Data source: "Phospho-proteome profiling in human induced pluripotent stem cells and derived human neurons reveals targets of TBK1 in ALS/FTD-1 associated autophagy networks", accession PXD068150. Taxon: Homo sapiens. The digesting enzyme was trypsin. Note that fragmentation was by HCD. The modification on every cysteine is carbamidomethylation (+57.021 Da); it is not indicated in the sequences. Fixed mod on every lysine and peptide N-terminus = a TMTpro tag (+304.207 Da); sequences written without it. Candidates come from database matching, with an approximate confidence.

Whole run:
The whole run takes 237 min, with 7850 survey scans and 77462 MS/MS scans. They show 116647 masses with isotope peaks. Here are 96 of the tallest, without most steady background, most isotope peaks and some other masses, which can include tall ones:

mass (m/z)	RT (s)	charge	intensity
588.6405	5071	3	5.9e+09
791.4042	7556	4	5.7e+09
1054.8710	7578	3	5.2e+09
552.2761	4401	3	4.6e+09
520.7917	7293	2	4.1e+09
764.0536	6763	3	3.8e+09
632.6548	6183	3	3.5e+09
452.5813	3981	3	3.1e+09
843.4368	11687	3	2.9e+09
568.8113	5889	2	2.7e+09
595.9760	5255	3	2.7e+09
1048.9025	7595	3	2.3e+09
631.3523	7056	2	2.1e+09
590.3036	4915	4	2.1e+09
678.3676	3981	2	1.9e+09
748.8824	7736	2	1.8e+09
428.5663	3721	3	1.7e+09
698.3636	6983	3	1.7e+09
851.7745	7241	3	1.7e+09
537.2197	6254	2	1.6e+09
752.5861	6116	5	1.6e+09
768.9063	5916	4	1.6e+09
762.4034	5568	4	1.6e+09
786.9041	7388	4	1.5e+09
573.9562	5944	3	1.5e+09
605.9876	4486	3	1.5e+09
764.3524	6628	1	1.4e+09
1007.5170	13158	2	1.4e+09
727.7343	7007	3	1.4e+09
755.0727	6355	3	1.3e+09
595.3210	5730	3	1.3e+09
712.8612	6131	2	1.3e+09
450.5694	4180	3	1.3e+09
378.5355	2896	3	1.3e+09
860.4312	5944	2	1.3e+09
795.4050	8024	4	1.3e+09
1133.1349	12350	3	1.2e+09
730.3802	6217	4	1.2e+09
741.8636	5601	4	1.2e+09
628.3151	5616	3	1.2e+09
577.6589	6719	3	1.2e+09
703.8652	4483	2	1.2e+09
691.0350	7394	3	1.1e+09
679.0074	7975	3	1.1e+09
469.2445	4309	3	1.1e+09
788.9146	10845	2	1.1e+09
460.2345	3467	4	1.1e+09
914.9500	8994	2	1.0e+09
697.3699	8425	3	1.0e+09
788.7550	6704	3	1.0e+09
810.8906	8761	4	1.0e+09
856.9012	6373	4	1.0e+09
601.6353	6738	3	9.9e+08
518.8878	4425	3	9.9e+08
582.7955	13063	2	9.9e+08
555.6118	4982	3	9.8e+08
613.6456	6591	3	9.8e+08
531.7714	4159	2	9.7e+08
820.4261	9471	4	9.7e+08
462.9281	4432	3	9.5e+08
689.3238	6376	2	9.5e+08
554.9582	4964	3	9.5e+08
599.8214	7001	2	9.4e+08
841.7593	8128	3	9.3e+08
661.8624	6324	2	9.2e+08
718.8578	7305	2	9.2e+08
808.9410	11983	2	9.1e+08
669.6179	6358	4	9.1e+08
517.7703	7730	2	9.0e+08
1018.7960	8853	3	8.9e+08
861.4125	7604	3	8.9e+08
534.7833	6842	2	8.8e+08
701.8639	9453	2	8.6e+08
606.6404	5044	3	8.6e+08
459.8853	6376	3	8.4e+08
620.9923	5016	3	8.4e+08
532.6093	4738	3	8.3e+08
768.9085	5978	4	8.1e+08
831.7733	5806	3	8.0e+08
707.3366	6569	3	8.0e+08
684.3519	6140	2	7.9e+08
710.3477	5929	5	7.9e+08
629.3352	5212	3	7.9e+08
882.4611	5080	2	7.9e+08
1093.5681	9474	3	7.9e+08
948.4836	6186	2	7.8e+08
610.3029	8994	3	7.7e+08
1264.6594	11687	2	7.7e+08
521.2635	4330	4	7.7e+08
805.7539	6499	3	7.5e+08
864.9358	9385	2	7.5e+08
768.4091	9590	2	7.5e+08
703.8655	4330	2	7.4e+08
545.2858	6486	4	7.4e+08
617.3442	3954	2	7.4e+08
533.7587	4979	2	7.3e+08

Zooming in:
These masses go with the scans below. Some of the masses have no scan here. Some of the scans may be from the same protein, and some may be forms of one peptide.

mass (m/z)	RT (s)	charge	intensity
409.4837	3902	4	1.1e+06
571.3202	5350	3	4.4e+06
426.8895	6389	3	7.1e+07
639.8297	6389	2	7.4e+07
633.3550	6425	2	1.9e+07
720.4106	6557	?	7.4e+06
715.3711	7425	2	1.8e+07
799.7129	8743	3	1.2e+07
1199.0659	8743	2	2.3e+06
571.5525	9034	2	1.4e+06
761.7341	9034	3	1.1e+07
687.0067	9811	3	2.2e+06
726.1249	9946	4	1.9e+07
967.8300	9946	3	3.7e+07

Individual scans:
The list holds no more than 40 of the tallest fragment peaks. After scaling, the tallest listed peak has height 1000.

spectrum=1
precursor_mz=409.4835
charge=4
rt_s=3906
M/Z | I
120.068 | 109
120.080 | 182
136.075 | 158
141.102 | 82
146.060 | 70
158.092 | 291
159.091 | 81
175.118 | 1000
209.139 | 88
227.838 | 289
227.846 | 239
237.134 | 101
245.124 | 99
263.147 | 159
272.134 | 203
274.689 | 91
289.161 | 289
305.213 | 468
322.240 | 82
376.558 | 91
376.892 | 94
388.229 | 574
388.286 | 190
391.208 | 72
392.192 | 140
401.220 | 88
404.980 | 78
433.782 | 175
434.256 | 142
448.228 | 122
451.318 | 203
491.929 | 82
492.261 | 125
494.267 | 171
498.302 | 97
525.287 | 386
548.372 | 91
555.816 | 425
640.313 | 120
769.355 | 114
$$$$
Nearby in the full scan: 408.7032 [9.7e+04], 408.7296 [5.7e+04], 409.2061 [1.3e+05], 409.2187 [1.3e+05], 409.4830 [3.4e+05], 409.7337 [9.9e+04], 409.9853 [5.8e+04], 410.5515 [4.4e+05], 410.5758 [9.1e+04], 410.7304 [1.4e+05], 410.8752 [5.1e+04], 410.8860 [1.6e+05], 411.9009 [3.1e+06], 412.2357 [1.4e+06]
Candidates: {"EKEDHVNR": "almost certain, 99%"}
From: Hyaluronan mediated motility receptor (HMMR, O75330)
Explained peaks:
m/z 158.092: y1-NH3
m/z 175.118: y1
m/z 209.139: internal HV-CO
m/z 237.134: internal HV
m/z 263.147: y4++
m/z 272.134: y2-NH3
m/z 289.161: y2
m/z 305.213: whole tag
m/z 388.229: y3
m/z 401.220: y7+++
m/z 404.980: parent-H2O++++
m/z 433.782: b2++
m/z 434.256: b1
m/z 498.302: b3++
m/z 525.287: y4
m/z 555.816: b4++
m/z 640.313: y5
m/z 769.355: y6

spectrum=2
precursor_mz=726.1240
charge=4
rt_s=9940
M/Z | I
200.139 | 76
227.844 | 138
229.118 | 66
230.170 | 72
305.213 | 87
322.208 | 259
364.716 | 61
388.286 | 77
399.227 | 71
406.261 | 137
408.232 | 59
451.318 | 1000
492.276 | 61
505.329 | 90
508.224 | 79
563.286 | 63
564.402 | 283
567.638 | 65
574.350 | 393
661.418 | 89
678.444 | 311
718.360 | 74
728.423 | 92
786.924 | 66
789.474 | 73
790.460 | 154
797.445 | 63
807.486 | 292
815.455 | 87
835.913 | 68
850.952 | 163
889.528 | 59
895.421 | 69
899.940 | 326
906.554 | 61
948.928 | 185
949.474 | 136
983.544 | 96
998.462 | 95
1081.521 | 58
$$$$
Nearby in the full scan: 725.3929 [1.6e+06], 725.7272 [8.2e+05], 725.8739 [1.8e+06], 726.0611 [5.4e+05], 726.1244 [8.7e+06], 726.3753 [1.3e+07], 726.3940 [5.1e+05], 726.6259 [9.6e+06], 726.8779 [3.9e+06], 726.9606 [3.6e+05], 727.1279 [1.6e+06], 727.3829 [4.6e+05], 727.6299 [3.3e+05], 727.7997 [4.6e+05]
Candidates: {"TVS(ph)PGSVS(ph)PIHGQGQVVENLK": "almost certain, 99%"}
From: Intersectin-2 (ITSN2, Q9NZM3)
Explained peaks:
m/z 229.118: internal VE
m/z 305.213: whole tag
m/z 406.261: b1
m/z 451.318: y1
m/z 505.329: b2
m/z 564.402: y2
m/z 574.350: b3-H3PO4
m/z 661.418: y3-NH3
m/z 678.444: y3
m/z 728.423: b5-H3PO4
m/z 789.474: y4-H2O
m/z 790.460: y4-NH3
m/z 807.486: y4
m/z 815.455: b6-H3PO4
m/z 835.913: b14-H3PO4++
m/z 889.528: y5-NH3
m/z 895.421: b6-H2O
m/z 899.940: b15-H3PO4++
m/z 906.554: y5
m/z 948.928: b15++
m/z 949.474: b16-H3PO4++
m/z 998.462: b16++
m/z 1081.521: b8-H3PO4

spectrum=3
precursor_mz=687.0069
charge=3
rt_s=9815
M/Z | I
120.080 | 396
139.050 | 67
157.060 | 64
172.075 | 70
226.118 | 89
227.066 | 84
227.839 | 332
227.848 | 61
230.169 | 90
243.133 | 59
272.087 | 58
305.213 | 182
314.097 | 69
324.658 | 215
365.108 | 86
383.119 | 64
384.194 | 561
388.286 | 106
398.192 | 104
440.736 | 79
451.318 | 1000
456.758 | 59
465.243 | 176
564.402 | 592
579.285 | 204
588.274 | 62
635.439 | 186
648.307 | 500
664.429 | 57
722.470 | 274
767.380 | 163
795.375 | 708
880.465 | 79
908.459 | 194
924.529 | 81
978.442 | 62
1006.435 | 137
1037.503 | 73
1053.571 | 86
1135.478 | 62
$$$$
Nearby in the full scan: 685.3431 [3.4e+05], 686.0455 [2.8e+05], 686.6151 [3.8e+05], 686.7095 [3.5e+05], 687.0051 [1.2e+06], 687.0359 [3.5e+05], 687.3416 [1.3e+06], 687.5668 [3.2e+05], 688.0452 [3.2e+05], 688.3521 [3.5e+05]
Candidates: {"CNS(ph)FIEN(deam)SSALK": "highly likely, 90%"}
From: Rho family-interacting cell polarization regulator 2 (RIPOR2, Q9Y4F9)
Explained peaks:
m/z 120.080: immonium F
m/z 243.133: internal IE
m/z 305.213: whole tag
m/z 451.318: y1
m/z 465.243: b1
m/z 564.402: y2
m/z 579.285: b2
m/z 635.439: y3
m/z 648.307: b3-H3PO4
m/z 722.470: y4
m/z 795.375: b4-H3PO4
m/z 908.459: b5-H3PO4
m/z 924.529: y6
m/z 978.442: a5
m/z 1006.435: b5
m/z 1037.503: b6-H3PO4
m/z 1053.571: y7
m/z 1135.478: b6

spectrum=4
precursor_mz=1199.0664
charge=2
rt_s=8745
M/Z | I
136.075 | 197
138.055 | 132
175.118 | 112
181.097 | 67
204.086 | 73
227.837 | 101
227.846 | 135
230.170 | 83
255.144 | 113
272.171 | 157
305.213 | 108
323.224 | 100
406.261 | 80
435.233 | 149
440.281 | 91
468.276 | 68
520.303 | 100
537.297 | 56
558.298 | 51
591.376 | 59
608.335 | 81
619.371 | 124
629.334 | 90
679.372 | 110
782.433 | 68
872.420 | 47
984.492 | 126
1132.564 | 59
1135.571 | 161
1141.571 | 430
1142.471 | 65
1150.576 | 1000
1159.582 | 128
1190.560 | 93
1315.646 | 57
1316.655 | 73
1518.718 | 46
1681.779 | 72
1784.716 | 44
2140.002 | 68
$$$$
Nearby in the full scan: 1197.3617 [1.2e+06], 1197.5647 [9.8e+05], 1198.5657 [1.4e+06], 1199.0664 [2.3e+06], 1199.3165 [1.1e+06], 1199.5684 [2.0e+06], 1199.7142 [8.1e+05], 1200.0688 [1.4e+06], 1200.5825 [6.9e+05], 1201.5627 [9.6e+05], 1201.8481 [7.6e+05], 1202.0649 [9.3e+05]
Candidates: {"TNVYSDLGSSVS(ph)SSAGQTPR": "less likely, 30%", "TNVYSDLGSSVSSS(ph)AGQTPR": "less likely, 30%", "TNVYSDLGSSVSS(ph)SAGQTPR": "less likely, 25%", "TNVYSDLGS(ph)SVSSSAGQTPR": "less likely, 5%"}
From: Rab11 family-interacting protein 4 (RAB11FIP4, Q86YS3)
Explained peaks (best match):
m/z 136.075: immonium Y
m/z 175.118: y1
m/z 255.144: y2-NH3
m/z 272.171: y2
m/z 305.213: whole tag
m/z 406.261: b1
m/z 520.303: b2
m/z 558.298: y5
m/z 591.376: a3
m/z 619.371: b3
m/z 629.334: y6
m/z 782.433: b4
m/z 872.420: y9-H3PO4
m/z 984.492: b6
m/z 1190.560: parent-NH3++
m/z 1315.646: y14-H3PO4
m/z 1316.655: y14-H3PO4 isotope

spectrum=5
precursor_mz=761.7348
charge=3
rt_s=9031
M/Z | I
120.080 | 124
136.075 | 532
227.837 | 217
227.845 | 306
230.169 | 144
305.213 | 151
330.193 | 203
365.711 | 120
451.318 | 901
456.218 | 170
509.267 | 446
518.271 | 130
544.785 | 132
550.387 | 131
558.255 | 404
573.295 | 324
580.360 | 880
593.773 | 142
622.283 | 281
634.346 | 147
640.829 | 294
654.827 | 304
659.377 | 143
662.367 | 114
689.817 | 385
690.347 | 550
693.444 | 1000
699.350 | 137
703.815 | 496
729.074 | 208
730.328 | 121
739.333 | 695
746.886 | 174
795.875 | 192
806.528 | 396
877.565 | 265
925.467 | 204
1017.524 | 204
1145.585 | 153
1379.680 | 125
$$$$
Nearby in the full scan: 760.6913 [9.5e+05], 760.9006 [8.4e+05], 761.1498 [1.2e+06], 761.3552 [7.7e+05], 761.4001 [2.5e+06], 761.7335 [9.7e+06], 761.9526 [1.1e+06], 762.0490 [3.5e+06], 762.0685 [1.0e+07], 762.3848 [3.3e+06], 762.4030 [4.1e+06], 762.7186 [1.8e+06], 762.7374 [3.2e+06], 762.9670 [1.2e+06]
Candidates: {"RES(ph)ATADAGYAILEK": "almost certain, 99%"}
From: RNA-binding protein 10 (RBM10, P98175)
Explained peaks:
m/z 136.075: immonium Y
m/z 305.213: whole tag
m/z 330.193: b3-H3PO4++
m/z 365.711: b4-H3PO4++
m/z 451.318: y1
m/z 456.218: b5-H2O++
m/z 509.267: b7-H3PO4++
m/z 544.785: b8-H3PO4++
m/z 558.255: b7++
m/z 573.295: b9-H3PO4++
m/z 580.360: y2
m/z 593.773: b8++
m/z 622.283: b9++
m/z 654.827: b10-H3PO4++
m/z 659.377: b3-H3PO4
m/z 690.347: b11-H3PO4++
m/z 693.444: y3
m/z 703.815: b10++
m/z 729.074: parent-H3PO4+++
m/z 730.328: b11-H2O++
m/z 739.333: b11++
m/z 746.886: b12-H3PO4++
m/z 795.875: b12++
m/z 806.528: y4
m/z 877.565: y5
m/z 1017.524: b7-H3PO4
m/z 1145.585: b9-H3PO4
m/z 1379.680: b11-H3PO4

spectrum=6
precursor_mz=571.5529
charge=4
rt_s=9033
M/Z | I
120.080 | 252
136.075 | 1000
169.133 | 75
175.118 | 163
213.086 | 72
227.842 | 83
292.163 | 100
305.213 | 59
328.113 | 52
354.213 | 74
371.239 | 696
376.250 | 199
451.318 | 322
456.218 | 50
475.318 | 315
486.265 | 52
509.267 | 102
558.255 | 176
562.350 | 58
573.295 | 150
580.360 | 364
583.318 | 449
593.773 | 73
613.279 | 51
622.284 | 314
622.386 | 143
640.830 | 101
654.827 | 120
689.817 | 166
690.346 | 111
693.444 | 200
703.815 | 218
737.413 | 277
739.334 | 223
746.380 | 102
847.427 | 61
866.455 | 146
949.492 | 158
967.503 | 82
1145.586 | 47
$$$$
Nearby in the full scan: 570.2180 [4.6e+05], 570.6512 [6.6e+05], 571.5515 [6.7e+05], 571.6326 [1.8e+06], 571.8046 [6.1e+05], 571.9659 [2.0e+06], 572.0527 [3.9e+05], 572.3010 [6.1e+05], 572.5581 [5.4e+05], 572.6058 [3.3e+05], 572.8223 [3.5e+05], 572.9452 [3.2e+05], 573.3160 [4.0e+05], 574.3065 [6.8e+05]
The same neutral mass as scan 5, in a different charge state and at about the same time. A modification may sit on another residue here, which would move the fragments between the two sites. Recurring here: scan 5's b7++, b8++, b9++, b10++, b11++, y1, y2 and y3.
Candidates: {"RESAT(ph)ADAGYAILEK": "about even, 60%", "RES(ph)ATADAGYAILEK": "less likely, 35%"}
From: RNA-binding protein 10 (RBM10, P98175)
Explained peaks (best match):
m/z 136.075: immonium Y
m/z 305.213: whole tag
m/z 451.318: y1
m/z 456.218: b5-H2O++
m/z 509.267: b7-H3PO4++
m/z 558.255: b7++
m/z 562.350: y2-H2O
m/z 573.295: b9-H3PO4++
m/z 580.360: y2
m/z 593.773: b8++
m/z 613.279: b9-H2O++
m/z 622.284: b9++
m/z 654.827: b10-H3PO4++
m/z 690.346: b11-H3PO4++
m/z 693.444: y3
m/z 703.815: b10++
m/z 739.334: b11++
m/z 847.427: y13++
m/z 1145.586: b9-H3PO4
Probably mixed in: AVFDETYPDPVR (3+), giving y1 175.118, y3 371.239, b2 475.318, y4 486.265, y5 583.318, b3 622.386, b4 737.413, y6 746.380, b5 866.455, b6 967.503

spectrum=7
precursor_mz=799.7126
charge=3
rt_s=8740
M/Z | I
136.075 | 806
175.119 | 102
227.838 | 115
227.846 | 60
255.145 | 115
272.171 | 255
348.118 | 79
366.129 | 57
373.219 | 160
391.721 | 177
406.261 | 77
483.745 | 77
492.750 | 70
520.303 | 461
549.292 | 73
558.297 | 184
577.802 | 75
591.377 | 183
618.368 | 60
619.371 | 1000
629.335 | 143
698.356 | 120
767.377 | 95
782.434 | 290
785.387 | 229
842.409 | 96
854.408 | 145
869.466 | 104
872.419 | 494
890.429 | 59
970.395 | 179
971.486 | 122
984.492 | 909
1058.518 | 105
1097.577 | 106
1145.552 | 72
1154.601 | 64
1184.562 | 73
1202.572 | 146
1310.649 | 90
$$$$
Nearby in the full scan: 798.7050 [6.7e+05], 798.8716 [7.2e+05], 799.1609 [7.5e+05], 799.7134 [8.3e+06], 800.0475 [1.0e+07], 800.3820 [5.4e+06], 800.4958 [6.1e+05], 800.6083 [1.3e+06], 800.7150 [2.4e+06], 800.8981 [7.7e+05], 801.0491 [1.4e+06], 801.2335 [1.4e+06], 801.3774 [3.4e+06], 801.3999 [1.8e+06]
Candidates: {"TNVYSDLGSSVSSS(ph)AGQTPR": "highly likely, 95%"}
From: Rab11 family-interacting protein 4 (RAB11FIP4, Q86YS3)
Explained peaks:
m/z 136.075: immonium Y
m/z 175.119: y1
m/z 255.145: y2-NH3
m/z 272.171: y2
m/z 348.118: internal YSD-H2O
m/z 366.129: internal YSD
m/z 373.219: y3
m/z 406.261: b1
m/z 520.303: b2
m/z 558.297: y5
m/z 591.377: a3
m/z 619.371: b3
m/z 629.335: y6
m/z 698.356: y7-H3PO4
m/z 782.434: b4
m/z 785.387: y8-H3PO4
m/z 869.466: b5
m/z 872.419: y9-H3PO4
m/z 890.429: y18-H3PO4++
m/z 970.395: y9
m/z 971.486: y10-H3PO4
m/z 984.492: b6
m/z 1058.518: y11-H3PO4
m/z 1097.577: b7
m/z 1145.552: y12-H3PO4
m/z 1154.601: b8
m/z 1202.572: y13-H3PO4
m/z 1310.649: b10-H2O

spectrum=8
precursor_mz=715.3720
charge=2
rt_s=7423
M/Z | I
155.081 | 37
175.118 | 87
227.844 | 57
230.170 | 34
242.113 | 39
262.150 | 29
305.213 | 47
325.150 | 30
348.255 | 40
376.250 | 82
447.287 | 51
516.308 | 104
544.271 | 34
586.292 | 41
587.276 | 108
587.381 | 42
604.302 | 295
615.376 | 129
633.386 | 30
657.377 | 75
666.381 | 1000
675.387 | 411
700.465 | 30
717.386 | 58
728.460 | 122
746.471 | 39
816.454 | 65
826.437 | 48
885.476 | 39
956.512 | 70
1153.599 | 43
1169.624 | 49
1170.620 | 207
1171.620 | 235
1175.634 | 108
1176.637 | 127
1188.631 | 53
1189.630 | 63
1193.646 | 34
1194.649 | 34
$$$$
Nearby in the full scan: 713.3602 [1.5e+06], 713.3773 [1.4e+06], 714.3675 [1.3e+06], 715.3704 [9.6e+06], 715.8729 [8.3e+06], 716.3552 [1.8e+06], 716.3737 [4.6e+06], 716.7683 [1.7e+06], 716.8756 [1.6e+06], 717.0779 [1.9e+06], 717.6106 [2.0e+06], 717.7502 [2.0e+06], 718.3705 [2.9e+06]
Candidates: {"AAS(ph)VIPGSTSR": "almost certain, 99%"}
From: Calcium/calmodulin-dependent protein kinase kinase 1 (CAMKK1, Q8N5S9)
Explained peaks:
m/z 155.081: internal PG
m/z 175.118: y1
m/z 242.113: internal PGS
m/z 262.150: y2
m/z 305.213: whole tag
m/z 348.255: a1
m/z 376.250: b1
m/z 447.287: b2
m/z 516.308: b3-H3PO4
m/z 586.292: a3
m/z 587.276: y6-NH3
m/z 604.302: y6
m/z 615.376: b4-H3PO4
m/z 666.381: parent-H3PO4++
m/z 717.386: y7
m/z 728.460: b5-H3PO4
m/z 816.454: y8
m/z 826.437: b5
m/z 885.476: y9-H3PO4
m/z 956.512: y10-H3PO4

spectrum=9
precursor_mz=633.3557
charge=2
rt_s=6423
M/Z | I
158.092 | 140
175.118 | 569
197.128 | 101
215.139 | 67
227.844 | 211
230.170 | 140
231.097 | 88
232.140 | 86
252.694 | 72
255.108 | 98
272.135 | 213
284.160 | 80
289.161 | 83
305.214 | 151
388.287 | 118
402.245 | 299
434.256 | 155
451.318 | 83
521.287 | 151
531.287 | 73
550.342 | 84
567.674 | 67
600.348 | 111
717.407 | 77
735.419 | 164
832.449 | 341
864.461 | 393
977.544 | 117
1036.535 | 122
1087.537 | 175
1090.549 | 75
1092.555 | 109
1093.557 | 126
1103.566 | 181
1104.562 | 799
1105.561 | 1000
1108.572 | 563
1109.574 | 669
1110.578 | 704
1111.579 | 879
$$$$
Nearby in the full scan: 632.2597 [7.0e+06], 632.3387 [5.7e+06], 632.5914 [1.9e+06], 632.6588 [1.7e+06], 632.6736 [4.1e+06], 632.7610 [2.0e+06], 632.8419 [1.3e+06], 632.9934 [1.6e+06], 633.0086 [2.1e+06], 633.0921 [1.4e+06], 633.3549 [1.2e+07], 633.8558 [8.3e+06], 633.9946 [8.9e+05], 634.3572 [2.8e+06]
Candidates: {"ESLTEINR": "almost certain, 99%"}
From: Rho family-interacting cell polarization regulator 2 (RIPOR2, Q9Y4F9)
Explained peaks:
m/z 158.092: y1-NH3
m/z 175.118: y1
m/z 272.135: y2-NH3
m/z 289.161: y2
m/z 305.214: whole tag
m/z 402.245: y3
m/z 434.256: b1
m/z 521.287: b2
m/z 531.287: y4
m/z 717.407: b4-H2O
m/z 735.419: b4
m/z 832.449: y7
m/z 864.461: b5
m/z 977.544: b6

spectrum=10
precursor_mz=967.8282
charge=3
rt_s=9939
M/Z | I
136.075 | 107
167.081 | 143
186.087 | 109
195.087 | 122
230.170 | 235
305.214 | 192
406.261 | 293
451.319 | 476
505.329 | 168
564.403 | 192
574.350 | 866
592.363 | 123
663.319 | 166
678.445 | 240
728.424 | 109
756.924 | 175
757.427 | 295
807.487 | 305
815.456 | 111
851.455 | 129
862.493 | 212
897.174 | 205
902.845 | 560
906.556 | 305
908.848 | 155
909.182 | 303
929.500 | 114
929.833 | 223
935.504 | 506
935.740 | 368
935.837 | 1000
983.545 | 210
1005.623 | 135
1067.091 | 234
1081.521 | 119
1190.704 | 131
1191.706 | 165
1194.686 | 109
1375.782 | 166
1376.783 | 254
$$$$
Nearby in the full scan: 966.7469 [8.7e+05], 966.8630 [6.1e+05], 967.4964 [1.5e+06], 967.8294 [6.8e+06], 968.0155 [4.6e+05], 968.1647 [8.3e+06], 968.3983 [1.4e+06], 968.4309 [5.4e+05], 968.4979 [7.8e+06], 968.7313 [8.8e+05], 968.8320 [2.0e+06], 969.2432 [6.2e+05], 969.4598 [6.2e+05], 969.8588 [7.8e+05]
Same neutral mass as scan 2, in a different charge state and at about the same time. Shared peaks include that scan's b1, b2, y1, y2, y3, y4 and y5.
Candidates: {"TVS(ph)PGSVS(ph)PIHGQGQVVENLK": "about even, 55%", "TVSPGS(ph)VS(ph)PIHGQGQVVENLK": "about even, 40%"}
From: Intersectin-2 (ITSN2, Q9NZM3)
Explained peaks (best match):
m/z 305.214: whole tag
m/z 406.261: b1
m/z 451.319: y1
m/z 505.329: b2
m/z 564.403: y2
m/z 574.350: b3-H3PO4
m/z 678.445: y3
m/z 728.424: b5-H3PO4
m/z 756.924: y11++
m/z 757.427: y11++ isotope
m/z 807.487: y4
m/z 815.456: b6-H3PO4
m/z 906.556: y5
m/z 1005.623: y6
m/z 1081.521: b8-H3PO4
m/z 1190.704: y8
m/z 1191.706: y8 isotope
m/z 1375.782: y10
m/z 1376.783: y10 isotope

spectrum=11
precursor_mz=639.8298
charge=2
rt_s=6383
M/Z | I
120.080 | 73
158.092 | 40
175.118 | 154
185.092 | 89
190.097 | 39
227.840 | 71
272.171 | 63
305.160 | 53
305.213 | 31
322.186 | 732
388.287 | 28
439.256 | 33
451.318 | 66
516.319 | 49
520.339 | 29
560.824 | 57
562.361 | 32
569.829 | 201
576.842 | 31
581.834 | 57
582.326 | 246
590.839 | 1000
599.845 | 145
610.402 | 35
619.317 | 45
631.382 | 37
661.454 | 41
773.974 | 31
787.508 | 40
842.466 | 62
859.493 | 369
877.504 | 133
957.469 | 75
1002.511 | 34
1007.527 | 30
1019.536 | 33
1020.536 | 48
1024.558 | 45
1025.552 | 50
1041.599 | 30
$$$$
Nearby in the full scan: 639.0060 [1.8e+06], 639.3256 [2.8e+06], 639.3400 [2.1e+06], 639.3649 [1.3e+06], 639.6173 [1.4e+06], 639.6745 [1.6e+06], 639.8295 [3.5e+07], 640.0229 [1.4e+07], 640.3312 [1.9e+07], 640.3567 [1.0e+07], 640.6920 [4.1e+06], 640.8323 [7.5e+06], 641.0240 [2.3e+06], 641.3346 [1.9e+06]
Candidates: {"TRS(ph)LDFR": "highly likely, 95%"}
From: Rabenosyn-5 (RBSN, Q9H1K0)
Explained peaks:
m/z 120.080: immonium F
m/z 158.092: y1-NH3
m/z 175.118: y1
m/z 305.160: y2-NH3
m/z 305.213: whole tag
m/z 322.186: y2
m/z 562.361: b2
m/z 590.839: parent-H3PO4++
m/z 619.317: y5-H3PO4
m/z 631.382: b3-H3PO4
m/z 859.493: b5-H3PO4
m/z 957.469: b5

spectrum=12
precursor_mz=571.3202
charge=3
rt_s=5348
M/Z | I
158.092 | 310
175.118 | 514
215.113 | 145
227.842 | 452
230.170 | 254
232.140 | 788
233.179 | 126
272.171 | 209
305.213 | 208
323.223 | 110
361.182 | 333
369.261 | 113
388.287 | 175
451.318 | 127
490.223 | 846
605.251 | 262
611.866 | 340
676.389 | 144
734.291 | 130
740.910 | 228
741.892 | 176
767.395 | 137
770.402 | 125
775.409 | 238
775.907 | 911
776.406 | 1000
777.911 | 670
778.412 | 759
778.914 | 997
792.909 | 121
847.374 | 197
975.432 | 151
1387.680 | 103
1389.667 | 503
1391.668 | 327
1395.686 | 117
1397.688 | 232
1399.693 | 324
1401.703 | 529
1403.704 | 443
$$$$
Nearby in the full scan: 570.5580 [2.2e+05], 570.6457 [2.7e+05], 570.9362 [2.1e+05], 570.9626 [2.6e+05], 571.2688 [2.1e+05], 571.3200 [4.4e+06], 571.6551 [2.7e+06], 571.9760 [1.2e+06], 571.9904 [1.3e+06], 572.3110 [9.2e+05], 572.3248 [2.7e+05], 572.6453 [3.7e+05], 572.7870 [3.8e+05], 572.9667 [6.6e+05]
Candidates: {"KQLEDEEGR": "almost certain, 99%"}
From: Hyaluronan mediated motility receptor (HMMR, O75330)
Explained peaks:
m/z 158.092: y1-NH3
m/z 175.118: y1
m/z 215.113: y2-NH3
m/z 232.140: y2
m/z 305.213: whole tag
m/z 361.182: y3
m/z 369.261: b1++
m/z 490.223: y4
m/z 605.251: y5
m/z 611.866: b5++
m/z 676.389: b6++
m/z 734.291: y6
m/z 740.910: b7++
m/z 847.374: y7
m/z 975.432: y8

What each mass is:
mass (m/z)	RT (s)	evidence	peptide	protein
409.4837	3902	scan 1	EKEDHVNR	HMMR
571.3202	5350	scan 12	KQLEDEEGR	HMMR
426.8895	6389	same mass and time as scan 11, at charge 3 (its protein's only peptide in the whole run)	TRS(ph)LDFR	RBSN (rests on one peptide)
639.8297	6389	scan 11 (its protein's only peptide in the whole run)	TRS(ph)LDFR	RBSN (rests on one peptide)
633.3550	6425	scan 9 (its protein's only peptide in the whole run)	ESLTEINR	RIPOR2 (rests on one peptide)
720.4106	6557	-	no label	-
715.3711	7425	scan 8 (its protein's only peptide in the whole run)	AAS(ph)VIPGSTSR	CAMKK1 (rests on one peptide)
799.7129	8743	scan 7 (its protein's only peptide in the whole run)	TNVYSDLGSSVSSS(ph)AGQTPR	RAB11FIP4 (rests on one peptide)
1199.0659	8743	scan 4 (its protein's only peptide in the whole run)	TNVYSDLGSSVS(ph)SSAGQTPR (site uncertain)	RAB11FIP4 (rests on one peptide)
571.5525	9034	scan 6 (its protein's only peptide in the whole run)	RESAT(ph)ADAGYAILEK (site uncertain)	RBM10 (rests on one peptide)
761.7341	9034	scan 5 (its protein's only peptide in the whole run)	RES(ph)ATADAGYAILEK	RBM10 (rests on one peptide)
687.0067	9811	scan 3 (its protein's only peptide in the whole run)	CNS(ph)FIEN(deam)SSALK	RIPOR2 (rests on one peptide)
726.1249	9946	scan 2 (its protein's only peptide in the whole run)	TVS(ph)PGSVS(ph)PIHGQGQVVENLK	ITSN2 (rests on one peptide)
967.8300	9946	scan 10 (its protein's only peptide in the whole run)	TVS(ph)PGSVS(ph)PIHGQGQVVENLK (site uncertain)	ITSN2 (rests on one peptide)

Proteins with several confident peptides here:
- Scans 1 and 12: 2 peptides of Hyaluronan mediated motility receptor (HMMR, O75330). These scans cover residues 299-306 and 553-561 of its 724 residues.
- Scans 3 and 9: 2 peptides of Rho family-interacting cell polarization regulator 2 (RIPOR2, Q9Y4F9). These scans cover residues 35-46 and 174-181 of its 1068 residues.